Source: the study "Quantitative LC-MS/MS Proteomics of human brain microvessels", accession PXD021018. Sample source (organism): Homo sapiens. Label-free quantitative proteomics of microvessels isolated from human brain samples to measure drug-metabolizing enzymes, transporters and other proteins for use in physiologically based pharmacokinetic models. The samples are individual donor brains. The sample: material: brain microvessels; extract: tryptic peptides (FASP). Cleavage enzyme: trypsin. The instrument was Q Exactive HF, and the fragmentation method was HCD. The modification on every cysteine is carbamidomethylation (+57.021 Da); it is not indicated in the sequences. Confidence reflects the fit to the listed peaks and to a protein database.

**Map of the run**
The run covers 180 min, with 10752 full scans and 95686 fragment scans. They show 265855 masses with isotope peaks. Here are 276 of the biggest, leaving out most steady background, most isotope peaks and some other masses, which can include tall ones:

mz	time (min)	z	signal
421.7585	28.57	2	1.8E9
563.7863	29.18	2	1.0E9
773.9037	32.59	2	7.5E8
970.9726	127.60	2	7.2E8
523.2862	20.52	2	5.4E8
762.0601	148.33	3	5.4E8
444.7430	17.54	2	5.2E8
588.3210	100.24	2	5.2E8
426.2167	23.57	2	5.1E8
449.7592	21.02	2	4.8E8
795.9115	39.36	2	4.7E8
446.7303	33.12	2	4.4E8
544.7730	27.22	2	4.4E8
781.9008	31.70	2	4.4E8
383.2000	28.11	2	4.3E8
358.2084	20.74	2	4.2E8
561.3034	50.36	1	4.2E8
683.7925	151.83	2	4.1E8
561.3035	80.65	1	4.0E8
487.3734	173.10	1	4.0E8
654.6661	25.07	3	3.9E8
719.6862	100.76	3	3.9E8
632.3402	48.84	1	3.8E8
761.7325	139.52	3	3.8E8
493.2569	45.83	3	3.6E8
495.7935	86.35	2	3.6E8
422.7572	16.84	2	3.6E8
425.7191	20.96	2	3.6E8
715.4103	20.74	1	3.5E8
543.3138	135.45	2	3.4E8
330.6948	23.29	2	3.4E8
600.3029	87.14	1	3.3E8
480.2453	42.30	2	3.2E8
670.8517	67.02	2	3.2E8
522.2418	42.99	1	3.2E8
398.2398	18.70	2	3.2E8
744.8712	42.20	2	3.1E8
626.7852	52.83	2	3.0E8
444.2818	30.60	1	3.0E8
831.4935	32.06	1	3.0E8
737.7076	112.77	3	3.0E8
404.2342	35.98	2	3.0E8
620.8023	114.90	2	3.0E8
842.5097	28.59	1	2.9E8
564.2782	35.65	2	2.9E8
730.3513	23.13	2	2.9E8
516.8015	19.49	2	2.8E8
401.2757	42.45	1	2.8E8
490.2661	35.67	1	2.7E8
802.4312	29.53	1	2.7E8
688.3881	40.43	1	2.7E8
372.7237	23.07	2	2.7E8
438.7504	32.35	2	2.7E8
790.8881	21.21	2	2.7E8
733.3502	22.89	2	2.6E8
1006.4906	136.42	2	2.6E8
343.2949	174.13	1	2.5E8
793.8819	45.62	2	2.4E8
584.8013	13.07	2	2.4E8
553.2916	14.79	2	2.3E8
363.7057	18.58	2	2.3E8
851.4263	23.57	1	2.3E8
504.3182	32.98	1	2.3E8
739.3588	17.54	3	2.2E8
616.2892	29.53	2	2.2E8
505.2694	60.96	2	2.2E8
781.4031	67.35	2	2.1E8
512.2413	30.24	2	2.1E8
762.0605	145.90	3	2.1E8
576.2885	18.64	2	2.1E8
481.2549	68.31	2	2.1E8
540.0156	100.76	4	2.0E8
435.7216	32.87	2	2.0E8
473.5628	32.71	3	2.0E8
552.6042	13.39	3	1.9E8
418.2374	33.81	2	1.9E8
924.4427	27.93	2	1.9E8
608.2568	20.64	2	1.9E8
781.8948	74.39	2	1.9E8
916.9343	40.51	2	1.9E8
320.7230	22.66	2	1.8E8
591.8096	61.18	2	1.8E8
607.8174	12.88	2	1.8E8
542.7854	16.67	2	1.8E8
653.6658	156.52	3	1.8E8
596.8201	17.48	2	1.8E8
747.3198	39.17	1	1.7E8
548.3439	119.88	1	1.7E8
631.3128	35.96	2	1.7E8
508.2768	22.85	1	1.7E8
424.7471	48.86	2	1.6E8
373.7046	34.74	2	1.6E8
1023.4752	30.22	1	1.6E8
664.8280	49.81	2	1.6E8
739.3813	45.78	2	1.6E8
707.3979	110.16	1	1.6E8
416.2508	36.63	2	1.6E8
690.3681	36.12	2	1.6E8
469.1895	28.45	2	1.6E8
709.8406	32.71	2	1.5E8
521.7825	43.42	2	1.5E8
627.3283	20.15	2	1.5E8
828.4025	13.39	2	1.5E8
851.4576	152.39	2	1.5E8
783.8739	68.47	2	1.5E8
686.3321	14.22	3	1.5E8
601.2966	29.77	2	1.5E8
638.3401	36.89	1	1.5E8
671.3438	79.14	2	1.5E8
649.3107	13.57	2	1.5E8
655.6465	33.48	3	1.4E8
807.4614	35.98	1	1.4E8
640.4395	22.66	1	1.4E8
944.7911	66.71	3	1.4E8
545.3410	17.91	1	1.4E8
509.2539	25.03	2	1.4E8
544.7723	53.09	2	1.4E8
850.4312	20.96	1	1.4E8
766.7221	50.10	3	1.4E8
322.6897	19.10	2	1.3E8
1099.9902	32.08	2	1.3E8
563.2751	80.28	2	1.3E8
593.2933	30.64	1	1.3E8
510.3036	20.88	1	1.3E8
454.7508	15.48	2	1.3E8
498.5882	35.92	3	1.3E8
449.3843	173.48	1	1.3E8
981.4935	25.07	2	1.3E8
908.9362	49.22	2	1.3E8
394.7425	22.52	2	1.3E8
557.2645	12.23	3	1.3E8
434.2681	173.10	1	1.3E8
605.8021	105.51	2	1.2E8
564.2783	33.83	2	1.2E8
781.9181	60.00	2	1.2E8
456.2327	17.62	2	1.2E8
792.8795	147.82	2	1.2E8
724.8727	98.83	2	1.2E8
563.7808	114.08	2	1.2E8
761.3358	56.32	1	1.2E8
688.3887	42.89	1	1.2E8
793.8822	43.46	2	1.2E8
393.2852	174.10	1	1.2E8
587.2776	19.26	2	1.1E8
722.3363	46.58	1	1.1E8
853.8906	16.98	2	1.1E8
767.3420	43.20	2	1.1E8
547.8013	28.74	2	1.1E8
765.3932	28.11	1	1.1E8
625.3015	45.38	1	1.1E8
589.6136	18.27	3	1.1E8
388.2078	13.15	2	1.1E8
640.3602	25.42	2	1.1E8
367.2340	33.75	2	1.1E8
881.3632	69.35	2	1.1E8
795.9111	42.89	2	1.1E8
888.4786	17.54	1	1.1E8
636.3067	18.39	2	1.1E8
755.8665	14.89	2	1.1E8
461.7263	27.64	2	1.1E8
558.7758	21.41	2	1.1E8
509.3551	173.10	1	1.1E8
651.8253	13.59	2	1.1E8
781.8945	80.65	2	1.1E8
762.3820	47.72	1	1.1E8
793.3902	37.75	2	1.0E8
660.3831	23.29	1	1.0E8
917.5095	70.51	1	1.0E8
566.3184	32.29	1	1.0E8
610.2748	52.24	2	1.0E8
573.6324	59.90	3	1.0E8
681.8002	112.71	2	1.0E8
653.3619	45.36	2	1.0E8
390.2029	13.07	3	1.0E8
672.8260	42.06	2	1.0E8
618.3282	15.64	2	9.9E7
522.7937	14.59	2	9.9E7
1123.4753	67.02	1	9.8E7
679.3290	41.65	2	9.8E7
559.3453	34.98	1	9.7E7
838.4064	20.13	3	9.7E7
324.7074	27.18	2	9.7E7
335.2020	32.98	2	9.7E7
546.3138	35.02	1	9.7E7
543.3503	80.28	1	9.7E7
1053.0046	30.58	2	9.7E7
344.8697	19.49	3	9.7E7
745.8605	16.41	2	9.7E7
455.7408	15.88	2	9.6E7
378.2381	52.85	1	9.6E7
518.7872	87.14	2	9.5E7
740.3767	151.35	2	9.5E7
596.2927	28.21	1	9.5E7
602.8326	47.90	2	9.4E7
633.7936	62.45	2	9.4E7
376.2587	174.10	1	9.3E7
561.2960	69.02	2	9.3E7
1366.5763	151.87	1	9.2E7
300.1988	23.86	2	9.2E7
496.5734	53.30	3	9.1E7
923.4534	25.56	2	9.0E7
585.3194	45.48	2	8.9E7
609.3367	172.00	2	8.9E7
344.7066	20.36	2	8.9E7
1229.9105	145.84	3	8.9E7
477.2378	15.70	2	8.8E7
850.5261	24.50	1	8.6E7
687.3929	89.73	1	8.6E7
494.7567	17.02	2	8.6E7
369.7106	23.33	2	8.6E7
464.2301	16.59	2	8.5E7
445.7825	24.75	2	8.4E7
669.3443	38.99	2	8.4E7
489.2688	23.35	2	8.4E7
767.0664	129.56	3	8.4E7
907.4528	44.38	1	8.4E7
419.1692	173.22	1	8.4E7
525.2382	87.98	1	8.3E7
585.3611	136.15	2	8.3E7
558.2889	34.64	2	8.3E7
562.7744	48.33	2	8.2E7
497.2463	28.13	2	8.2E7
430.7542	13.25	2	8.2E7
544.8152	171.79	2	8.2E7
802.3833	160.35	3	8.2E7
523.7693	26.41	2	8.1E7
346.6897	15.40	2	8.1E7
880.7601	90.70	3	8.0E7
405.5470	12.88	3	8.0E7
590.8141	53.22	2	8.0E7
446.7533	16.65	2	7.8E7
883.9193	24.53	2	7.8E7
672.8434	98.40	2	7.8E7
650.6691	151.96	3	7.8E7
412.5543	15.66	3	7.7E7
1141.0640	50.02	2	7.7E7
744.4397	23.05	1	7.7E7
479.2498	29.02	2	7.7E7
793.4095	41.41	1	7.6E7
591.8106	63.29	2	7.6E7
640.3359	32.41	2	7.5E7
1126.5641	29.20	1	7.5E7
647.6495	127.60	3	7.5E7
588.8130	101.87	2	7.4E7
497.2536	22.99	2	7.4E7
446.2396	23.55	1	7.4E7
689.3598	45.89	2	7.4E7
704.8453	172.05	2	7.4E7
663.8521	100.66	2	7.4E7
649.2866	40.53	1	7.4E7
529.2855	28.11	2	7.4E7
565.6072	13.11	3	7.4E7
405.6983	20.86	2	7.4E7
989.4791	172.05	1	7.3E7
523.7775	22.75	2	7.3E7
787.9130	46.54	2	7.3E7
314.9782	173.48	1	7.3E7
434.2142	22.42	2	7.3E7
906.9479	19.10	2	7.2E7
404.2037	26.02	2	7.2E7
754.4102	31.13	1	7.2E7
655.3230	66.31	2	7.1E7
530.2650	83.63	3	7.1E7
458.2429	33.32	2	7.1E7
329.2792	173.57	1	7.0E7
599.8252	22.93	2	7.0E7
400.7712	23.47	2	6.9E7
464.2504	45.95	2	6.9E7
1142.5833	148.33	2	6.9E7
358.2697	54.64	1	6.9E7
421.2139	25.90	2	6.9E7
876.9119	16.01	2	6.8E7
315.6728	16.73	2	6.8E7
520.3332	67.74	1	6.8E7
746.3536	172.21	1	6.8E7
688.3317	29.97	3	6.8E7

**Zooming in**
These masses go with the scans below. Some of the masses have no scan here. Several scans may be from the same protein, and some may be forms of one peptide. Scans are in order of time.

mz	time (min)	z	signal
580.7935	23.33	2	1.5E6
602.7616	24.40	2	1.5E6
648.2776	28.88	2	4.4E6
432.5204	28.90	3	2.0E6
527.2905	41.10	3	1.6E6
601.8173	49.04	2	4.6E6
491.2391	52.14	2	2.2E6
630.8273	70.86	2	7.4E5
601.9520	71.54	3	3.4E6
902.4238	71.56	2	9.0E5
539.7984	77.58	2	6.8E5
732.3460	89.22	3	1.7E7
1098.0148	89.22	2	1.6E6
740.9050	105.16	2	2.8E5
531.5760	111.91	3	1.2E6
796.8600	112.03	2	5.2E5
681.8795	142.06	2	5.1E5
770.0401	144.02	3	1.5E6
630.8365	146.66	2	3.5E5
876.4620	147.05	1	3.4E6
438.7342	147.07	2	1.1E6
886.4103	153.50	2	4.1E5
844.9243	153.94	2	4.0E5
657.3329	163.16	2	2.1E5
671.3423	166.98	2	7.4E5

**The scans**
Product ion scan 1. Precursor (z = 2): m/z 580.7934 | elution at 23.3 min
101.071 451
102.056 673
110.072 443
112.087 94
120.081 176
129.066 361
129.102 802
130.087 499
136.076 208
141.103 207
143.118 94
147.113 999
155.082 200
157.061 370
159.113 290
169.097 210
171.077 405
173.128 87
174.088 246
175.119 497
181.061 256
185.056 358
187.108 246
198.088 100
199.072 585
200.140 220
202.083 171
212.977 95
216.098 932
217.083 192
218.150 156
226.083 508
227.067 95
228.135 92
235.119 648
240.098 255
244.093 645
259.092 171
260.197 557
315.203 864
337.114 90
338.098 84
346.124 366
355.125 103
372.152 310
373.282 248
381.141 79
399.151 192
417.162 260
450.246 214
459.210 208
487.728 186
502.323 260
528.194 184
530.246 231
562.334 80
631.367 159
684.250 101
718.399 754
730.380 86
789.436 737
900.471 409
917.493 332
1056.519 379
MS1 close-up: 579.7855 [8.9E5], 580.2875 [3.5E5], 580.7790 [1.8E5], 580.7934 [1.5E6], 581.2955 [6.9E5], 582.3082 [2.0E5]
First choice: NEQASEEILK [99%]
Protein: Protein SET (SET, Q01105)
Peak annotations: 147.113 is y1, 260.197 is y2, 373.282 is y3, 502.323 is y4, 631.367 is y5, 718.399 is y6, 789.436 is y7, 917.493 is y8, 244.093 is b2, 372.152 is b3, 129.102 is y1-H2O, 130.087 is y1-NH3, 900.471 is y8-NH3, 450.246 is y8-H2O 2+, 226.083 is b2-H2O, 227.067 is b2-NH3, 355.125 is b3-NH3, 216.098 is a2, 346.124 is internal-SEE, 417.162 is internal-ASEE, 459.210 is internal-SEEI, 101.071 is Imm-Q, 102.056 is Imm-E

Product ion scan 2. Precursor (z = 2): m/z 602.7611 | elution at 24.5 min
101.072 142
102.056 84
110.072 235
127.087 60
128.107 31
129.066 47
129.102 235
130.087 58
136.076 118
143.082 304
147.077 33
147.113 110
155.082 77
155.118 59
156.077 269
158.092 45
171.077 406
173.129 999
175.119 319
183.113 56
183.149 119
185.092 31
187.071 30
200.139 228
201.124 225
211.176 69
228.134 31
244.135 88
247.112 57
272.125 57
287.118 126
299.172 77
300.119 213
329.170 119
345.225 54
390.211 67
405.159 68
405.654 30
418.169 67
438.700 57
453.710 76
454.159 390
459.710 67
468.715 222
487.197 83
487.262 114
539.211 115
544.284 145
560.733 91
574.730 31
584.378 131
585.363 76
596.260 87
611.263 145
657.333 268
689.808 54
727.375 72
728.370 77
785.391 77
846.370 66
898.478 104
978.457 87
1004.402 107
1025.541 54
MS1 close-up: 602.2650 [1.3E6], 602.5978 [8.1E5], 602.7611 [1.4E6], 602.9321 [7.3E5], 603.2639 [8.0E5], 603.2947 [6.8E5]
First choice: TVSSEDVAEMH [60%]
Protein: Phosphatidylinositol 5-phosphate 4-kinase type-2 beta (PIP4K2B, P78356), if the peptide is right
Peak annotations: 156.077 is y1, 287.118 is y2, 487.197 is y4, 1004.402 is y9, 201.124 is b2, 183.113 is b2-H2O, 173.129 is a2, 102.056 is Imm-E, 110.072 is Imm-H

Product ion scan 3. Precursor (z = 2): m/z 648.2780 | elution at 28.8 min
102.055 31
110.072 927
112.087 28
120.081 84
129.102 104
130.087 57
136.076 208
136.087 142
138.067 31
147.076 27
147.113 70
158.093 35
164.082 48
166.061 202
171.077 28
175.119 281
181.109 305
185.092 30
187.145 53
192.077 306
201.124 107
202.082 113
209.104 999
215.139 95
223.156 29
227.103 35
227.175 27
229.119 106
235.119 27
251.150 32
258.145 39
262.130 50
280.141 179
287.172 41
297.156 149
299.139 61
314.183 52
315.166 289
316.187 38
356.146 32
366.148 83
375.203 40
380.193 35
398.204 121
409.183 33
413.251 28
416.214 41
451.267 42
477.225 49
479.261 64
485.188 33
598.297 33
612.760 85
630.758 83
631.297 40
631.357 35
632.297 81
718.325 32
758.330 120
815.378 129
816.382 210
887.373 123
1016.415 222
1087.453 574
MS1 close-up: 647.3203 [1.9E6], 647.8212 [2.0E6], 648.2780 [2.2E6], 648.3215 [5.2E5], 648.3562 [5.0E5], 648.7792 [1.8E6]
First choice: AHAEECFFER [99%]
Protein: Transmembrane emp24 domain-containing protein 2 (TMED2, Q15363)
Peak annotations: 175.119 is y1, 598.297 is y4, 758.330 is y5, 887.373 is y6, 1016.415 is y7, 1087.453 is y8, 612.760 is y9 2+, 209.104 is b2, 280.141 is b3, 409.183 is b4, 158.093 is y1-NH3, 262.130 is b3-H2O, 181.109 is a2, 102.055 is Imm-E, 110.072 is Imm-H, 112.087 is Imm-R-NH3, 120.081 is Imm-F

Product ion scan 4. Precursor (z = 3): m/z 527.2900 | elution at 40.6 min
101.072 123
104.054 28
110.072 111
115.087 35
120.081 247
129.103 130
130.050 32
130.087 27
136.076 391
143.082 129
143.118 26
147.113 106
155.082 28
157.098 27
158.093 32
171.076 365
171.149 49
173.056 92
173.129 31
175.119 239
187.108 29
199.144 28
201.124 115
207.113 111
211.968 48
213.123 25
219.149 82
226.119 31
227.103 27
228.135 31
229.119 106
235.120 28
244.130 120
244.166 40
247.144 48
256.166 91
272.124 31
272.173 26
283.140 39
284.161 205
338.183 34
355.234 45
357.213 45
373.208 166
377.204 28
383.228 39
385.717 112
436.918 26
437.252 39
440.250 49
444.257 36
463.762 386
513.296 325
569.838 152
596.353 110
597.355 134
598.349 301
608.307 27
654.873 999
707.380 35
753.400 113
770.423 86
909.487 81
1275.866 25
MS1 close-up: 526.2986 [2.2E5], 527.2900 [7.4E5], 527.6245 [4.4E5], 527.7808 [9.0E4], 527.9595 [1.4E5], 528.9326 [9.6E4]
First choice: DGVP[+15.9949]GLVGVP[+15.9949]GRP[+15.9949]GVR [75%]
Protein: Collagen alpha-1(XXI) chain (COL21A1, Q96P44), if the peptide is right
Peak annotations: 175.119 is y1, 444.257 is y4, 770.423 is y7, 385.717 is y7 2+, 463.762 is y9 2+, 513.296 is y10 2+, 569.838 is y11 2+, 598.349 is y12 2+, 654.873 is y13 2+, 436.918 is y13 3+, 173.056 is b2, 272.124 is b3, 158.093 is y1-NH3, 753.400 is y7-NH3, 377.204 is y7-NH3 2+, 909.487 is y9-NH3, 244.130 is a3, 129.103 is internal-GV-CO, 143.082 is internal-P[+15.9949]G-CO, 157.098 is internal-GV, 171.076 is internal-P[+15.9949]G, 213.123 is internal-VP[+15.9949], 256.166 is internal-VGV, 284.161 is internal-P[+15.9949]GL, 383.228 is internal-VP[+15.9949]GL, 440.250 is internal-P[+15.9949]GLVG, 437.252 is y13 3+ isotope

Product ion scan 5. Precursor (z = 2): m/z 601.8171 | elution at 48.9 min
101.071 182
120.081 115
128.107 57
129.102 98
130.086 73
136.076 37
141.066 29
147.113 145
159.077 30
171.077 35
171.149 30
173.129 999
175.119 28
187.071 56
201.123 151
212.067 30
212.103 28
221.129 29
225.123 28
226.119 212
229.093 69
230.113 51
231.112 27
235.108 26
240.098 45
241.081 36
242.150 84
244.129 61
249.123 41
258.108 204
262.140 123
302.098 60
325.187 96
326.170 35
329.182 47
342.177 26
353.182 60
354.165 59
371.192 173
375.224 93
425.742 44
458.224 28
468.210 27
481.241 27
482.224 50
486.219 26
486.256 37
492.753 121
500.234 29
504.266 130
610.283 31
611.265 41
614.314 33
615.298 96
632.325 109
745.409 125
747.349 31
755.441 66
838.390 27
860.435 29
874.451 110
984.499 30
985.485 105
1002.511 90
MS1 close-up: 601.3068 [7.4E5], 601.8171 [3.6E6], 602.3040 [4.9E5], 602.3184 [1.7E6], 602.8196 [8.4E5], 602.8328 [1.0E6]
First choice: SIQEIQELDK [99%]
Protein: Rho GDP-dissociation inhibitor 1 (ARHGDIA, P52565)
Peak annotations: 147.113 is y1, 262.140 is y2, 375.224 is y3, 504.266 is y4, 632.325 is y5, 745.409 is y6, 874.451 is y7, 1002.511 is y8, 201.123 is b2, 329.182 is b3, 458.224 is b4, 129.102 is y1-H2O, 130.086 is y1-NH3, 244.129 is y2-H2O, 486.256 is y4-H2O, 614.314 is y5-H2O, 615.298 is y5-NH3, 984.499 is y8-H2O, 985.485 is y8-NH3, 492.753 is y8-H2O 2+, 173.129 is a2, 230.113 is internal-QE-CO, 240.098 is internal-QE-H2O, 242.150 is internal-IQ, 258.108 is internal-QE, 353.182 is internal-IQE-H2O, 371.192 is internal-IQE, 486.219 is internal-QELD, 500.234 is internal-EIQE, 101.071 is Imm-Q

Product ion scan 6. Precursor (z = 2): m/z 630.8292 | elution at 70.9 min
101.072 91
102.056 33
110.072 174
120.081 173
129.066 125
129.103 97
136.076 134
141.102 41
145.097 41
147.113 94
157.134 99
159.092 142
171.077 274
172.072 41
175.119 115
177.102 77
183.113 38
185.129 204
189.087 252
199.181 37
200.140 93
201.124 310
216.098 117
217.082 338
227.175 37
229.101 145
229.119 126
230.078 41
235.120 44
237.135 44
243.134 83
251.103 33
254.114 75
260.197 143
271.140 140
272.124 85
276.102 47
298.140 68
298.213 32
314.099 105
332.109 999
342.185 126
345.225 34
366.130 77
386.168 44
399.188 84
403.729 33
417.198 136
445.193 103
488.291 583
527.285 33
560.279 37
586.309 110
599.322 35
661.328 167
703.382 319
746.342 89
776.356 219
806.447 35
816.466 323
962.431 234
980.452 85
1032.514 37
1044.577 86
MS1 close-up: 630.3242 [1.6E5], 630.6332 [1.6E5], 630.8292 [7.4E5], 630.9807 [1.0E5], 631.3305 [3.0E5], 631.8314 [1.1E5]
First choice: TDDIISQPMLK [99%]
Protein: Mitochondrial import receptor subunit TOM70 (TOMM70, O94826)
Peak annotations: 147.113 is y1, 260.197 is y2, 488.291 is y4, 703.382 is y6, 816.466 is y7, 1044.577 is y9, 217.082 is b2, 332.109 is b3, 445.193 is b4, 129.103 is y1-H2O, 599.322 is y5-NH3, 314.099 is b3-H2O, 189.087 is a2, 417.198 is a4, 183.113 is internal-IS-H2O, 199.181 is internal-II-CO, 201.124 is internal-IS, 216.098 is internal-SQ, 227.175 is internal-II, 229.101 is internal-PM, 229.119 is internal-DI, 342.185 is internal-PML, 101.072 is Imm-Q

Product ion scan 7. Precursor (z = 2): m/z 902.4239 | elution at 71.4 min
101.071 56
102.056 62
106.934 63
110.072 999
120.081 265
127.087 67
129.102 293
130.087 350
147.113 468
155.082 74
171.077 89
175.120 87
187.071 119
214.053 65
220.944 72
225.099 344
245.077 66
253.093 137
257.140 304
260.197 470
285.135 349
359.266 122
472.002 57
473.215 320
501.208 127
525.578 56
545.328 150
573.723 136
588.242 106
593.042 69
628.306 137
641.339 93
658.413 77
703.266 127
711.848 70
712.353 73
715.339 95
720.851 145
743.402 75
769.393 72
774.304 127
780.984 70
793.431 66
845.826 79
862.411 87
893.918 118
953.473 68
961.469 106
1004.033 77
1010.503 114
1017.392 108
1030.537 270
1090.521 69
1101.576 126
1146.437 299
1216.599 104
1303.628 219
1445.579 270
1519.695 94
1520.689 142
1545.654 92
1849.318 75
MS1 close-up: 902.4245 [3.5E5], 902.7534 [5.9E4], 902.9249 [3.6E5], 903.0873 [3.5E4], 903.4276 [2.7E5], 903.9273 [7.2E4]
First choice: FTDHSDAGADELGEVIK [99%]
Protein: Protein SET (SET, Q01105)
Peak annotations: 147.113 is y1, 260.197 is y2, 359.266 is y3, 545.328 is y5, 658.413 is y6, 1030.537 is y10, 1101.576 is y11, 1216.599 is y12, 1303.628 is y13, 720.851 is y14 2+, 501.208 is b4, 588.242 is b5, 703.266 is b6, 774.304 is b7, 1017.392 is b10, 1146.437 is b11, 573.723 is b11 2+, 1445.579 is b14, 129.102 is y1-H2O, 130.087 is y1-NH3, 711.848 is y14-H2O 2+, 473.215 is a4, 893.918 is parent-NH3 2+, 187.071 is internal-DA, 225.099 is internal-HS, 245.077 is internal-DE, 253.093 is internal-DH, 102.056 is Imm-E, 110.072 is Imm-H, 120.081 is Imm-F, 712.353 is y14-H2O 2+ isotope

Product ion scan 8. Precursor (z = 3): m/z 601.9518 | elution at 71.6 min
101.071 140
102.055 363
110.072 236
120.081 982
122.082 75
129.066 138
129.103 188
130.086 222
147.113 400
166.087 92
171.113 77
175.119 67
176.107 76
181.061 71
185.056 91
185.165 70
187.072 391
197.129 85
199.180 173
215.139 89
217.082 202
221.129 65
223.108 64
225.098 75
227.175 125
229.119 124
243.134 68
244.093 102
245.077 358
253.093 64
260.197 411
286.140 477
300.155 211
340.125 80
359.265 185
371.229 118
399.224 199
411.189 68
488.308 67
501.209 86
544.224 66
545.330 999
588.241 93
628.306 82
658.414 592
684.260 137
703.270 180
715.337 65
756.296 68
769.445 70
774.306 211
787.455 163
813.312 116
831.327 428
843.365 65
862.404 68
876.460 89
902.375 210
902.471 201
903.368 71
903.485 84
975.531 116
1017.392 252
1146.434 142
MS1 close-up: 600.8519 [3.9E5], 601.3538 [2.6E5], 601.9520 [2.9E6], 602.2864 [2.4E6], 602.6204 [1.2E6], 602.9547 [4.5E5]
Same neutral mass as scan 7, in a different charge state and at about the same time. Shared peaks include scan 7's b7, b10, b11, y1, y2, y3, y5 and y6.
First choice: FTDHSDAGADELGEVIK [99%]
Protein: Protein SET (SET, Q01105)
Peak annotations: 147.113 is y1, 260.197 is y2, 359.265 is y3, 488.308 is y4, 545.330 is y5, 658.414 is y6, 787.455 is y7, 501.209 is b4, 588.241 is b5, 703.270 is b6, 774.306 is b7, 831.327 is b8, 1017.392 is b10, 1146.434 is b11, 129.103 is y1-H2O, 130.086 is y1-NH3, 769.445 is y7-H2O, 756.296 is b7-H2O, 813.312 is b8-H2O, 221.129 is a2, 101.071 is internal-AG-CO, 129.066 is internal-AG, 171.113 is internal-LG, 187.072 is internal-DA, 215.139 is internal-EL-CO, 217.082 is internal-TD, 225.098 is internal-HS, 229.119 is internal-EV, 243.134 is internal-EL, 244.093 is internal-DAG, 245.077 is internal-DE, 253.093 is internal-DH, 286.140 is internal-GEV, 300.155 is internal-ELG, 340.125 is internal-DHS, 399.224 is internal-LGEV, 102.055 is Imm-E, 110.072 is Imm-H, 120.081 is Imm-F

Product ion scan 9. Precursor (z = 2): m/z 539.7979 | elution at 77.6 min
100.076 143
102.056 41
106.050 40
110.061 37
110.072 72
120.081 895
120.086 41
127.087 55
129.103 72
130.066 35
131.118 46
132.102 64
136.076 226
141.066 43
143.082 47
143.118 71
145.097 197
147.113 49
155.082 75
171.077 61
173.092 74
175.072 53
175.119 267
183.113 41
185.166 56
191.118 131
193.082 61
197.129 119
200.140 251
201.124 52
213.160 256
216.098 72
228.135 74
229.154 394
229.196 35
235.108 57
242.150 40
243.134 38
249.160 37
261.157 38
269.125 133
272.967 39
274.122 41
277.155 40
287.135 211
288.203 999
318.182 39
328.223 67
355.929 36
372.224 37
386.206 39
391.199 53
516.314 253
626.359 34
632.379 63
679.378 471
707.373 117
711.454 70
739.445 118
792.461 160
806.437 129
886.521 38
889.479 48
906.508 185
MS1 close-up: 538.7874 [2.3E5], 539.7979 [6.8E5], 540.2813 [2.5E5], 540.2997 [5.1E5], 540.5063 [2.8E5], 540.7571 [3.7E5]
First choice: ATNLYLDLR [99%]
Protein: EGF domain-specific O-linked N-acetylglucosamine transferase (EOGT, Q5NDL2)
Peak annotations: 175.119 is y1, 288.203 is y2, 516.314 is y4, 679.378 is y5, 792.461 is y6, 906.508 is y7, 173.092 is b2, 287.135 is b3, 386.206 is y3-NH3, 889.479 is y7-NH3, 155.082 is b2-H2O, 269.125 is b3-H2O, 145.097 is a2, 200.140 is internal-NL-CO, 216.098 is internal-TN, 228.135 is internal-NL, 249.160 is internal-LY-CO, 277.155 is internal-LY, 391.199 is internal-NLY, 136.076 is Imm-Y

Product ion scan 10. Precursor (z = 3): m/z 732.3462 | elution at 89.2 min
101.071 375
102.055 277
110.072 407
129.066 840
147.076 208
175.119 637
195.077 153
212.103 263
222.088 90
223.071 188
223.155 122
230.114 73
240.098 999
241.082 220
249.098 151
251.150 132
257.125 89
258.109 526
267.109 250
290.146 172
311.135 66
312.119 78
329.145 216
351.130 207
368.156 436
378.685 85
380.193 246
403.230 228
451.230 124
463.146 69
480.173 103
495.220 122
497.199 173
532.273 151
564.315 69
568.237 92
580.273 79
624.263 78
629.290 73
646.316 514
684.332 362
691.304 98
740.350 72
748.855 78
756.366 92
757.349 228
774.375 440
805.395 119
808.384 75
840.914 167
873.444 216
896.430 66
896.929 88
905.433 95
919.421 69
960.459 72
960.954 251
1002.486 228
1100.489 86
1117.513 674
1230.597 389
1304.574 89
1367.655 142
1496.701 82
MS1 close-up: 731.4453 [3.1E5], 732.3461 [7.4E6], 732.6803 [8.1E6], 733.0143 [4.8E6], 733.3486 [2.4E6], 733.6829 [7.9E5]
First choice: EQQEAIEHIDEVQNEIDR [99%]
Protein: Protein SET (SET, Q01105) (or a close relative)
Peak annotations: 175.119 is y1, 290.146 is y2, 403.230 is y3, 532.273 is y4, 646.316 is y5, 774.375 is y6, 873.444 is y7, 1002.486 is y8, 1117.513 is y9, 1230.597 is y10, 1367.655 is y11, 684.332 is y11 2+, 1496.701 is y12, 748.855 is y12 2+, 805.395 is y13 2+, 840.914 is y14 2+, 905.433 is y15 2+, 258.109 is b2, 629.290 is y5-NH3, 756.366 is y6-H2O, 757.349 is y6-NH3, 378.685 is y6-H2O 2+, 1100.489 is y9-NH3, 896.430 is y15-H2O 2+, 896.929 is y15-NH3 2+, 960.459 is y16-H2O 2+, 960.954 is y16-NH3 2+, 240.098 is b2-H2O, 241.082 is b2-NH3, 368.156 is b3-H2O, 497.199 is b4-H2O, 568.237 is b5-H2O, 1304.574 is b11-H2O, 102.055 is a1, 230.114 is a2, 223.155 is internal-HI-CO, 249.098 is internal-EH-H2O, 251.150 is internal-HI, 257.125 is internal-QQ, 267.109 is internal-EH, 311.135 is internal-QEA-H2O, 329.145 is internal-QEA, 380.193 is internal-IEH, 451.230 is internal-AIEH, 495.220 is internal-EHID, 101.071 is Imm-Q, 110.072 is Imm-H

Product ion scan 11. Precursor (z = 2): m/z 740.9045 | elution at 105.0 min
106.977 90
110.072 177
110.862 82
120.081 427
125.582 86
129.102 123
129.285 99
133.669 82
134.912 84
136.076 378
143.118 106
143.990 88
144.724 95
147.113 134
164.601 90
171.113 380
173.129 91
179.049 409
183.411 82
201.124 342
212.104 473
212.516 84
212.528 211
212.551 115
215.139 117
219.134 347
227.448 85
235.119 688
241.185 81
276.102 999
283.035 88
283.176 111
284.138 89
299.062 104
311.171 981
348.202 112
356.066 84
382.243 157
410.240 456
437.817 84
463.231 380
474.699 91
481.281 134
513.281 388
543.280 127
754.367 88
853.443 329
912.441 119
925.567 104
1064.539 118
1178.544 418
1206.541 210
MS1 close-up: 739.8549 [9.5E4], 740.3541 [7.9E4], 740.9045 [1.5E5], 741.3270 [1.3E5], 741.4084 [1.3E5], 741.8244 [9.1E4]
First choice: VAVSADPNVPNVVVT [90%]
Protein: Rho GDP-dissociation inhibitor 1 (ARHGDIA, P52565)
Peak annotations: 219.134 is y2, 171.113 is b2, 543.280 is b6, 754.367 is b8, 853.443 is b9, 1064.539 is b11, 201.124 is y2-H2O, 410.240 is b5-H2O, 143.118 is a2, 311.171 is internal-PNV

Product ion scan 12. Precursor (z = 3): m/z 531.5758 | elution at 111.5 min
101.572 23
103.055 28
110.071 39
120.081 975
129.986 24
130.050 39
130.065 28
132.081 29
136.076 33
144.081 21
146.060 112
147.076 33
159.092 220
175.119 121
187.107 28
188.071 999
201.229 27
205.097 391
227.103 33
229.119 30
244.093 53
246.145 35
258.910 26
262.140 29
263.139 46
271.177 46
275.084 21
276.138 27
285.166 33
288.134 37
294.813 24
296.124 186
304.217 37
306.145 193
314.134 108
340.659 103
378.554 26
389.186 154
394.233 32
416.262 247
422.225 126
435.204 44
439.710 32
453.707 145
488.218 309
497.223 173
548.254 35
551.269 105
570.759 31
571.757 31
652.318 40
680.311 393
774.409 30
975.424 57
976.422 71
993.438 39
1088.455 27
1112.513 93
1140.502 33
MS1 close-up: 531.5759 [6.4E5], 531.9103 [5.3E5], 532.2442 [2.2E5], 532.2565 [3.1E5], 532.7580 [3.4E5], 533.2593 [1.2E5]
First choice: RQHEEPESFFTW [99%]
Protein: Protein SET (SET, Q01105) (or a close relative)
Peak annotations: 205.097 is y1, 306.145 is y2, 285.166 is b2, 422.225 is b3, 551.269 is b4, 276.138 is b4 2+, 680.311 is b5, 340.659 is b5 2+, 389.186 is b6 2+, 453.707 is b7 2+, 993.438 is b8, 497.223 is b8 2+, 1140.502 is b9, 570.759 is b9 2+, 288.134 is y2-H2O, 435.204 is y3-H2O, 975.424 is b8-H2O, 488.218 is b8-H2O 2+, 394.233 is a3, 652.318 is a5, 1112.513 is a9, 227.103 is internal-EP, 296.124 is internal-PES-H2O, 314.134 is internal-PES, 110.071 is Imm-H, 120.081 is Imm-F, 159.092 is Imm-W, 976.422 is b8-H2O isotope

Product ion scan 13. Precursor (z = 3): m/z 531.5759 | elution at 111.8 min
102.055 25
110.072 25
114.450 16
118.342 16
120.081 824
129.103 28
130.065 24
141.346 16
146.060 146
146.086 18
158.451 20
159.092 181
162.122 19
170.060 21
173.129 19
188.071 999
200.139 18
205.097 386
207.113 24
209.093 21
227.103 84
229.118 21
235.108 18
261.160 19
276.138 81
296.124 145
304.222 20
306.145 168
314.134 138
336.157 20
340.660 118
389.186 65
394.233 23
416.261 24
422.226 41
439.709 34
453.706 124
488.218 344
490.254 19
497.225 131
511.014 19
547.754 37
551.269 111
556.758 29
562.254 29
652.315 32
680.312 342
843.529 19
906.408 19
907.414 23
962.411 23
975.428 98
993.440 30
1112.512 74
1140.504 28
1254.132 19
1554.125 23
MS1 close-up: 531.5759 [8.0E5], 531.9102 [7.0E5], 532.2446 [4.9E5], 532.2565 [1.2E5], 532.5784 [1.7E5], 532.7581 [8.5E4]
Same precursor as scan 12 and at about the same time. The peaks in common include that scan's b5 2+, b6 2+, b7 2+, b8, b8 2+, b9, y1 and y2.
First choice: RQHEEPESFFTW [99%]
Protein: Protein SET (SET, Q01105) (or a close relative)
Peak annotations: 205.097 is y1, 306.145 is y2, 422.226 is b3, 551.269 is b4, 276.138 is b4 2+, 680.312 is b5, 340.660 is b5 2+, 389.186 is b6 2+, 906.408 is b7, 453.706 is b7 2+, 993.440 is b8, 497.225 is b8 2+, 1140.504 is b9, 975.428 is b8-H2O, 488.218 is b8-H2O 2+, 394.233 is a3, 652.315 is a5, 1112.512 is a9, 207.113 is internal-SF-CO, 209.093 is internal-EP-H2O, 227.103 is internal-EP, 235.108 is internal-SF, 296.124 is internal-PES-H2O, 314.134 is internal-PES, 102.055 is Imm-E, 110.072 is Imm-H, 120.081 is Imm-F, 159.092 is Imm-W

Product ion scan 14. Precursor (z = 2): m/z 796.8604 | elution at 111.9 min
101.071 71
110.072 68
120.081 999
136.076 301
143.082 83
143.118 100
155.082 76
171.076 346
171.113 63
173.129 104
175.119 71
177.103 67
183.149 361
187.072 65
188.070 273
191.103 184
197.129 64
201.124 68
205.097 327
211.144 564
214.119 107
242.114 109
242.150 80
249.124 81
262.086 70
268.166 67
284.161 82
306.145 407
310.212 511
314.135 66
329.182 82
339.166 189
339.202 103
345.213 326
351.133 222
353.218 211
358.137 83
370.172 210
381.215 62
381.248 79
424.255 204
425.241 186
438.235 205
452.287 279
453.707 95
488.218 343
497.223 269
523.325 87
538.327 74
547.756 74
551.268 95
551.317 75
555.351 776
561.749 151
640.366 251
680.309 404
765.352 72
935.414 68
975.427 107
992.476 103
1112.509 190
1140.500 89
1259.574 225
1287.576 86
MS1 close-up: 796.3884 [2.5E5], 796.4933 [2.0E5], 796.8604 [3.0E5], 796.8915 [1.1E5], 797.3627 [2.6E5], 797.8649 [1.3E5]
Same neutral mass as scan 13, in a different charge state and at about the same time. Shared peaks include scan 13's b4, b5, b7 2+, b8 2+, b9, y1 and y2.
First choice: RQHEEPESFFTW [99%]
Protein: Protein SET (SET, Q01105) (or a close relative)
Peak annotations: 205.097 is y1, 306.145 is y2, 551.268 is b4, 680.309 is b5, 453.707 is b7 2+, 497.223 is b8 2+, 1140.500 is b9, 1287.576 is b10, 975.427 is b8-H2O, 488.218 is b8-H2O 2+, 561.749 is b9-H2O 2+, 1112.509 is a9, 1259.574 is a10, 314.135 is internal-PES, 101.071 is Imm-Q, 110.072 is Imm-H, 120.081 is Imm-F

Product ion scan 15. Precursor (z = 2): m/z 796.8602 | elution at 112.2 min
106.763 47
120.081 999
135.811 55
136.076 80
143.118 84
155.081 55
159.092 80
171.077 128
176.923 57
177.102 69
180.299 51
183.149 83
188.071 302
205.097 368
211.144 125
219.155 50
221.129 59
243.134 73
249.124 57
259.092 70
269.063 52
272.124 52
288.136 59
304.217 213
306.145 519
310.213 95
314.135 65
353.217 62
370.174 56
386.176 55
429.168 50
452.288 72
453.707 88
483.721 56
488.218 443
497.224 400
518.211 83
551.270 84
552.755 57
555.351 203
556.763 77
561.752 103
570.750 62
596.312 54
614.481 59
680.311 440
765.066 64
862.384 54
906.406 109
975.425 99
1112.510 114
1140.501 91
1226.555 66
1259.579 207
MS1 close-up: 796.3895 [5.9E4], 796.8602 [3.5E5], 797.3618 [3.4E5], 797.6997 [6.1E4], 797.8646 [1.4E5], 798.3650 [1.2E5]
The same neutral mass as scan 13, at another charge and at about the same time. The peaks in common include scan 13's b4, b5, b7, b7 2+, b8 2+, b9, y1 and y2.
First choice: RQHEEPESFFTW [99%]
Protein: Protein SET (SET, Q01105) (or a close relative)
Peak annotations: 205.097 is y1, 306.145 is y2, 551.270 is b4, 680.311 is b5, 906.406 is b7, 453.707 is b7 2+, 497.224 is b8 2+, 1140.501 is b9, 288.136 is y2-H2O, 975.425 is b8-H2O, 488.218 is b8-H2O 2+, 561.752 is b9-H2O 2+, 1112.510 is a9, 221.129 is internal-FT-CO, 249.124 is internal-FT, 259.092 is internal-EE, 314.135 is internal-PES, 120.081 is Imm-F, 159.092 is Imm-W

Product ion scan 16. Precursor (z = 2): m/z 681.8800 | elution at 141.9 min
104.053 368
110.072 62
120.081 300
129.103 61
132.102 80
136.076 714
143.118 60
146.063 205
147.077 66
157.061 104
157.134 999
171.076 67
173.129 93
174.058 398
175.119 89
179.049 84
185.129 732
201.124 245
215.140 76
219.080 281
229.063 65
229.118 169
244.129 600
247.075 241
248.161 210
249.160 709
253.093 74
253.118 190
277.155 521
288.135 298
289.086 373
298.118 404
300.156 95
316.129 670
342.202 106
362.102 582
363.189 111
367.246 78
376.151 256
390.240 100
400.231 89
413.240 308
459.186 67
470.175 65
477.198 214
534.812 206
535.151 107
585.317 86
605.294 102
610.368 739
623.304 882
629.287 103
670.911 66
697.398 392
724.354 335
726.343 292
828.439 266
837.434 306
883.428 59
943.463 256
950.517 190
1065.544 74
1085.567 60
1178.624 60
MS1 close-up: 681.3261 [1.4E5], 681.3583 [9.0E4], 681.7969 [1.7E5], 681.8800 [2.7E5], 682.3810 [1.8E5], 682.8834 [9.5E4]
First choice: AIIDILTPYDTK [99%]
Protein: Phosphatidylinositol 5-phosphate 4-kinase type-2 beta (PIP4K2B, P78356)
Peak annotations: 248.161 is y2, 363.189 is y3, 623.304 is y5, 724.354 is y6, 837.434 is y7, 950.517 is y8, 1065.544 is y9, 1178.624 is y10, 185.129 is b2, 413.240 is b4, 129.103 is y1-H2O, 605.294 is y5-H2O, 157.134 is a2, 342.202 is internal-IID, 376.151 is internal-PYD, 477.198 is internal-TPYD, 136.076 is Imm-Y

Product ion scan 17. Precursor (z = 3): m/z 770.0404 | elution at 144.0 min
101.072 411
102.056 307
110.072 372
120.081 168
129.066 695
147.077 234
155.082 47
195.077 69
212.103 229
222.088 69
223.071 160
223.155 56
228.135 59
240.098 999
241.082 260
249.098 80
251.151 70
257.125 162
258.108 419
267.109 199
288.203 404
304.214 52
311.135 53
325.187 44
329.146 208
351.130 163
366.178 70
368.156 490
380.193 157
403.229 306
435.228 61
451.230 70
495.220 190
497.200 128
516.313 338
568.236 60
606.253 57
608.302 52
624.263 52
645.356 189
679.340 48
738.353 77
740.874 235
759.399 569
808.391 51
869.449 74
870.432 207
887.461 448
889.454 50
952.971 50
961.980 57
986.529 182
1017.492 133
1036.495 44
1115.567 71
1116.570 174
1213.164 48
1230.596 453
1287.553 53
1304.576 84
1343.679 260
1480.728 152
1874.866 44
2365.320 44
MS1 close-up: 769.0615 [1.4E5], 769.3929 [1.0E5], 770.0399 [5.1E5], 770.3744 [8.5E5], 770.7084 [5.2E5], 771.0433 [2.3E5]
Against scan 10, the neutral mass is about 113.08 Da heavier. Recurring here: scan 10's b2. Shifted by that mass: that scan's y1 to 288.203 (y2 here), y2 to 403.229 (y3 here), y3 to 516.313 (y4 here), y4 to 645.356 (y5 here), y5 to 759.399 (y6 here).
First choice: EQQEAIEHIDEVQNEIDRL [99%]
Protein: Protein SET (SET, Q01105) (or a close relative)
Peak annotations: 288.203 is y2, 403.229 is y3, 516.313 is y4, 645.356 is y5, 759.399 is y6, 887.461 is y7, 986.529 is y8, 1115.567 is y9, 1230.596 is y10, 1343.679 is y11, 1480.728 is y12, 740.874 is y12 2+, 961.980 is y16 2+, 258.108 is b2, 869.449 is y7-H2O, 870.432 is y7-NH3, 435.228 is y7-H2O 2+, 952.971 is y16-H2O 2+, 1017.492 is y17-NH3 2+, 240.098 is b2-H2O, 241.082 is b2-NH3, 368.156 is b3-H2O, 497.200 is b4-H2O, 568.236 is b5-H2O, 1304.576 is b11-H2O, 102.056 is a1, 223.155 is internal-HI-CO, 228.135 is internal-VQ, 249.098 is internal-EH-H2O, 251.151 is internal-HI, 257.125 is internal-QQ, 267.109 is internal-EH, 311.135 is internal-QEA-H2O, 329.146 is internal-QEA, 366.178 is internal-HID, 380.193 is internal-IEH, 451.230 is internal-AIEH, 495.220 is internal-EHID, 101.072 is Imm-Q, 110.072 is Imm-H

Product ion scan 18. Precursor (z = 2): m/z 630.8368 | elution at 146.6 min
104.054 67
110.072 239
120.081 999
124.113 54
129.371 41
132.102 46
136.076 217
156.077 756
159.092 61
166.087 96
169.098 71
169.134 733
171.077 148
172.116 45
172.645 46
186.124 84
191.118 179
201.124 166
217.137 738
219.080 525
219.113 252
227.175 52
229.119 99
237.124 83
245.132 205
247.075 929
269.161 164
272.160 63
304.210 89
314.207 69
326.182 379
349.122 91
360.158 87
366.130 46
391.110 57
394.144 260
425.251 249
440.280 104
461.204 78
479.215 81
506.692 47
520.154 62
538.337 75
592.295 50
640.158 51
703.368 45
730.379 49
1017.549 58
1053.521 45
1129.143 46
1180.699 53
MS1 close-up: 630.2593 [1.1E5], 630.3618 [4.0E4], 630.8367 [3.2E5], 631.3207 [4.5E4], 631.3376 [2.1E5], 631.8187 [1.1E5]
First choice: IMDYSLLVGIH [98%]
Protein: Phosphatidylinositol 5-phosphate 4-kinase type-2 beta (PIP4K2B, P78356) (or a close relative)
Peak annotations: 156.077 is y1, 269.161 is y2, 326.182 is y3, 425.251 is y4, 538.337 is y5, 245.132 is b2, 360.158 is b3, 217.137 is a2, 314.207 is internal-SLL, 366.130 is internal-DYS, 479.215 is internal-DYSL, 104.054 is Imm-M, 110.072 is Imm-H, 136.076 is Imm-Y

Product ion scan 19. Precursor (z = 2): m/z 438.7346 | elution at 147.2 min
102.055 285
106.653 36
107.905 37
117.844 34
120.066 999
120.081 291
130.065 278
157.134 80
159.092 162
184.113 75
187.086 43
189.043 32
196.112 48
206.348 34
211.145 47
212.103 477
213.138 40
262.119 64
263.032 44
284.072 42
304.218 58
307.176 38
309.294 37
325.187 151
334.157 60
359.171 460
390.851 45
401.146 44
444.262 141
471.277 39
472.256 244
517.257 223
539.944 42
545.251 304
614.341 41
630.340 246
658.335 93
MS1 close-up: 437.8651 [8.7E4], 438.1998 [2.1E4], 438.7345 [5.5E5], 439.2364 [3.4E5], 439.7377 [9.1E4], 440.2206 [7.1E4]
First choice: IPNFWVT [95%]
Protein: Protein SET (SET, Q01105)
Peak annotations: 120.066 is y1, 211.145 is b2, 325.187 is b3, 472.256 is b4, 658.335 is b5, 102.055 is y1-H2O, 307.176 is b3-H2O, 444.262 is a4, 630.340 is a5, 212.103 is internal-PN, 262.119 is internal-NF, 334.157 is internal-FW, 359.171 is internal-PNF, 545.251 is internal-PNFW, 120.081 is Imm-F, 159.092 is Imm-W

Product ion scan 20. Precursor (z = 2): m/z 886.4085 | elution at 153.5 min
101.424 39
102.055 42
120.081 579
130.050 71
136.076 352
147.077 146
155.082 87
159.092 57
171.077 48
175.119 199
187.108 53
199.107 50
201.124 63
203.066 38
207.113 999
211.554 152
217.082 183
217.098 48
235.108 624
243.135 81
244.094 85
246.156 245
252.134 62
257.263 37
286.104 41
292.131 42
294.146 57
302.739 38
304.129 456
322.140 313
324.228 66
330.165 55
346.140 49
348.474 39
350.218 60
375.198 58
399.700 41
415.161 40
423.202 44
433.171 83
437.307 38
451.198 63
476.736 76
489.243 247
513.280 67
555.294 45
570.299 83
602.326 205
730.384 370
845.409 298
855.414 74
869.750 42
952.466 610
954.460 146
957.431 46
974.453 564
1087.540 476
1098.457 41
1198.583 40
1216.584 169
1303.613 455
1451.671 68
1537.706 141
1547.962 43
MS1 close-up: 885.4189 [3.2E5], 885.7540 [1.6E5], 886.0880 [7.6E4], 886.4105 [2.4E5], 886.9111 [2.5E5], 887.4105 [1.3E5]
First choice: SFSFSELEDQLNEAR [99%]
Protein: Disheveled-associated activator of morphogenesis 2 (DAAM2, Q86T65)
Peak annotations: 175.119 is y1, 246.156 is y2, 375.198 is y3, 489.243 is y4, 602.326 is y5, 730.384 is y6, 845.409 is y7, 974.453 is y8, 1087.540 is y9, 1216.584 is y10, 1303.613 is y11, 1537.706 is y13, 235.108 is b2, 322.140 is b3, 957.431 is y8-NH3, 1198.583 is y10-H2O, 217.098 is b2-H2O, 304.129 is b3-H2O, 451.198 is b4-H2O, 207.113 is a2, 294.146 is a3, 217.082 is internal-SE, 243.135 is internal-EL, 244.094 is internal-DQ, 330.165 is internal-SEL, 102.055 is Imm-E, 120.081 is Imm-F

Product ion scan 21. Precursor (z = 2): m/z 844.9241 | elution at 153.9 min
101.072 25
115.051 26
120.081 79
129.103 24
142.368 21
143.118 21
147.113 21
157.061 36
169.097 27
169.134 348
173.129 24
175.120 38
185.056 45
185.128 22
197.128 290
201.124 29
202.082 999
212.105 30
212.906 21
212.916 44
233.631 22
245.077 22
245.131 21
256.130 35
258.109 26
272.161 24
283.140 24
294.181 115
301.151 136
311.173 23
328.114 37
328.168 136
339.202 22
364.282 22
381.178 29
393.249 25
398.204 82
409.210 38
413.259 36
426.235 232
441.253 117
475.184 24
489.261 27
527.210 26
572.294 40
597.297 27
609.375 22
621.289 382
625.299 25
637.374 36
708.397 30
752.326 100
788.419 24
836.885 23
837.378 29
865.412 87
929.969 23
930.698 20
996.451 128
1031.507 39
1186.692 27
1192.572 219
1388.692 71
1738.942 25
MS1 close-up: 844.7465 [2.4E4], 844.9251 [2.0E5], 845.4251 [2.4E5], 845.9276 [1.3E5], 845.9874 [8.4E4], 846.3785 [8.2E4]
First choice: SNVPVPVMLMPDDFK [99%]
Protein: Phosphatidylinositol 5-phosphate 4-kinase type-2 beta (PIP4K2B, P78356)
Peak annotations: 147.113 is y1, 294.181 is y2, 409.210 is y3, 621.289 is y5, 752.326 is y6, 865.412 is y7, 996.451 is y8, 1192.572 is y10, 1388.692 is y12, 202.082 is b2, 301.151 is b3, 398.204 is b4, 129.103 is y1-H2O, 185.056 is b2-NH3, 283.140 is b3-H2O, 381.178 is b4-NH3, 169.134 is internal-VP-CO, 197.128 is internal-VP, 245.131 is internal-ML, 311.173 is internal-NVP, 328.114 is internal-PDD, 328.168 is internal-PVM, 393.249 is internal-VPVP, 441.253 is internal-PVML, 475.184 is internal-PDDF, 572.294 is internal-PVMLM, 637.374 is internal-PVPVML, 120.081 is Imm-F

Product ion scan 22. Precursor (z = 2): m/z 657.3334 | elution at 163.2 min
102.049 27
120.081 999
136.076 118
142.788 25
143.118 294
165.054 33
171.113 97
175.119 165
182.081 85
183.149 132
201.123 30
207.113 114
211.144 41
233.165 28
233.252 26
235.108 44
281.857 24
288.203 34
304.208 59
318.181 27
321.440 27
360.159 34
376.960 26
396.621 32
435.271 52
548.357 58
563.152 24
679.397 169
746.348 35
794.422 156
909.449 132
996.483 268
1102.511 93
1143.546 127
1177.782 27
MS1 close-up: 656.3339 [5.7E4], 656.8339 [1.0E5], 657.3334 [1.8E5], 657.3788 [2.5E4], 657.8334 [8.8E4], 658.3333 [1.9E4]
First choice: GLFSDDMLFLR [99%]
Protein: WD repeat-containing protein 47 (WDR47, O94967)
Peak annotations: 175.119 is y1, 288.203 is y2, 435.271 is y3, 548.357 is y4, 679.397 is y5, 794.422 is y6, 909.449 is y7, 996.483 is y8, 1143.546 is y9, 171.113 is b2, 318.181 is b3, 143.118 is a2, 207.113 is internal-FS-CO, 235.108 is internal-FS, 360.159 is internal-DML, 120.081 is Imm-F

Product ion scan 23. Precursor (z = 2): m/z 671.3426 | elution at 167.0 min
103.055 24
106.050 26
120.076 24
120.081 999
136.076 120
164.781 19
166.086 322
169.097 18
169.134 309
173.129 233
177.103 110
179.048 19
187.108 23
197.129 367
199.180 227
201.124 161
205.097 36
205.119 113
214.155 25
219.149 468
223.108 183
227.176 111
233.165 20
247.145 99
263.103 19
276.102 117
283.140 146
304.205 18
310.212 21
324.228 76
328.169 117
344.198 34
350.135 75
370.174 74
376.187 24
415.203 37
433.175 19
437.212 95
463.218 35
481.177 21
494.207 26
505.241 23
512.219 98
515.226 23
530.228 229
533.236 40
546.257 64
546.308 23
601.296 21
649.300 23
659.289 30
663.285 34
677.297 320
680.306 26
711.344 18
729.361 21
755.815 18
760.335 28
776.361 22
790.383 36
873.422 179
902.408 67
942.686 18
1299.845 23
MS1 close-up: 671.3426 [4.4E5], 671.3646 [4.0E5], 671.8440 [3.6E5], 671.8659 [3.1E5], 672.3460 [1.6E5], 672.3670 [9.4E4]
First choice: FVPVMSDFITVS [55%]
Protein: Disheveled-associated activator of morphogenesis 2 (DAAM2, Q86T65), if the peptide is right
Peak annotations: 106.050 is y1, 205.119 is y2, 247.145 is b2, 344.198 is b3, 776.361 is b7, 187.108 is y2-H2O, 219.149 is a2, 328.169 is internal-PVM, 350.135 is internal-SDF, 376.187 is internal-DFI, 415.203 is internal-PVMS, 433.175 is internal-VMSD, 463.218 is internal-SDFI, 481.177 is internal-MSDF, 530.228 is internal-PVMSD, 677.297 is internal-PVMSDF, 120.081 is Imm-F

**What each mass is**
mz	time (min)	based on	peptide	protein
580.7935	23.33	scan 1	NEQASEEILK	SET
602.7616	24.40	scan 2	TVSSEDVAEMH (uncertain)	PIP4K2B, if the peptide is right
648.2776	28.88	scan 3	AHAEECFFER	TMED2
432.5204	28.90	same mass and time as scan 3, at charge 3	AHAEECFFER	TMED2
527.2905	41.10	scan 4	DGVP[+15.9949]GLVGVP[+15.9949]GRP[+15.9949]GVR (uncertain)	COL21A1, if the peptide is right
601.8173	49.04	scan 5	SIQEIQELDK	ARHGDIA
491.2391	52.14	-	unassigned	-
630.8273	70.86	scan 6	TDDIISQPMLK	TOMM70
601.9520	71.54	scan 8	FTDHSDAGADELGEVIK	SET
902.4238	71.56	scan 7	FTDHSDAGADELGEVIK	SET
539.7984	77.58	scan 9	ATNLYLDLR	EOGT
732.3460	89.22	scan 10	EQQEAIEHIDEVQNEIDR	SET (or a close relative)
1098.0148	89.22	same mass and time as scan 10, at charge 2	EQQEAIEHIDEVQNEIDR	SET (or a close relative)
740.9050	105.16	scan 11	VAVSADPNVPNVVVT	ARHGDIA
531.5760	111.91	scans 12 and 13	RQHEEPESFFTW	SET (or a close relative)
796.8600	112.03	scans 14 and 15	RQHEEPESFFTW	SET (or a close relative)
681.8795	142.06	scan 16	AIIDILTPYDTK	PIP4K2B
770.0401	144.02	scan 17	EQQEAIEHIDEVQNEIDRL	SET (or a close relative)
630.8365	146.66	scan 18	IMDYSLLVGIH	PIP4K2B (or a close relative)
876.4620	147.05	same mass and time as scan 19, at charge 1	IPNFWVT	SET
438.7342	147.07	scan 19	IPNFWVT	SET
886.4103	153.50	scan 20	SFSFSELEDQLNEAR	DAAM2
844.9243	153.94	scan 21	SNVPVPVMLMPDDFK	PIP4K2B
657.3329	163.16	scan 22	GLFSDDMLFLR	WDR47
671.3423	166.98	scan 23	FVPVMSDFITVS (uncertain)	DAAM2, if the peptide is right

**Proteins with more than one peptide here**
- Scans 1, 7, 8, 10, 12, 13, 14, 15, 17 and 19: 6 peptides of Protein SET (SET, Q01105). These scans cover residues 40-68, 91-97 and 194-222 of its 290 residues. 3 of the peptides could also come from a close relative.
- Scans 5 and 11: 2 peptides of Rho GDP-dissociation inhibitor 1 (ARHGDIA, P52565). These scans cover residues 34-43 and 59-73 of its 204 residues.
- Scans 16, 18 and 21: 3 peptides of Phosphatidylinositol 5-phosphate 4-kinase type-2 beta (PIP4K2B, P78356). These scans cover residues 58-72, 276-286 and 366-377 of its 416 residues. 1 of the peptides could also come from a close relative. Scan 2 may belong here too.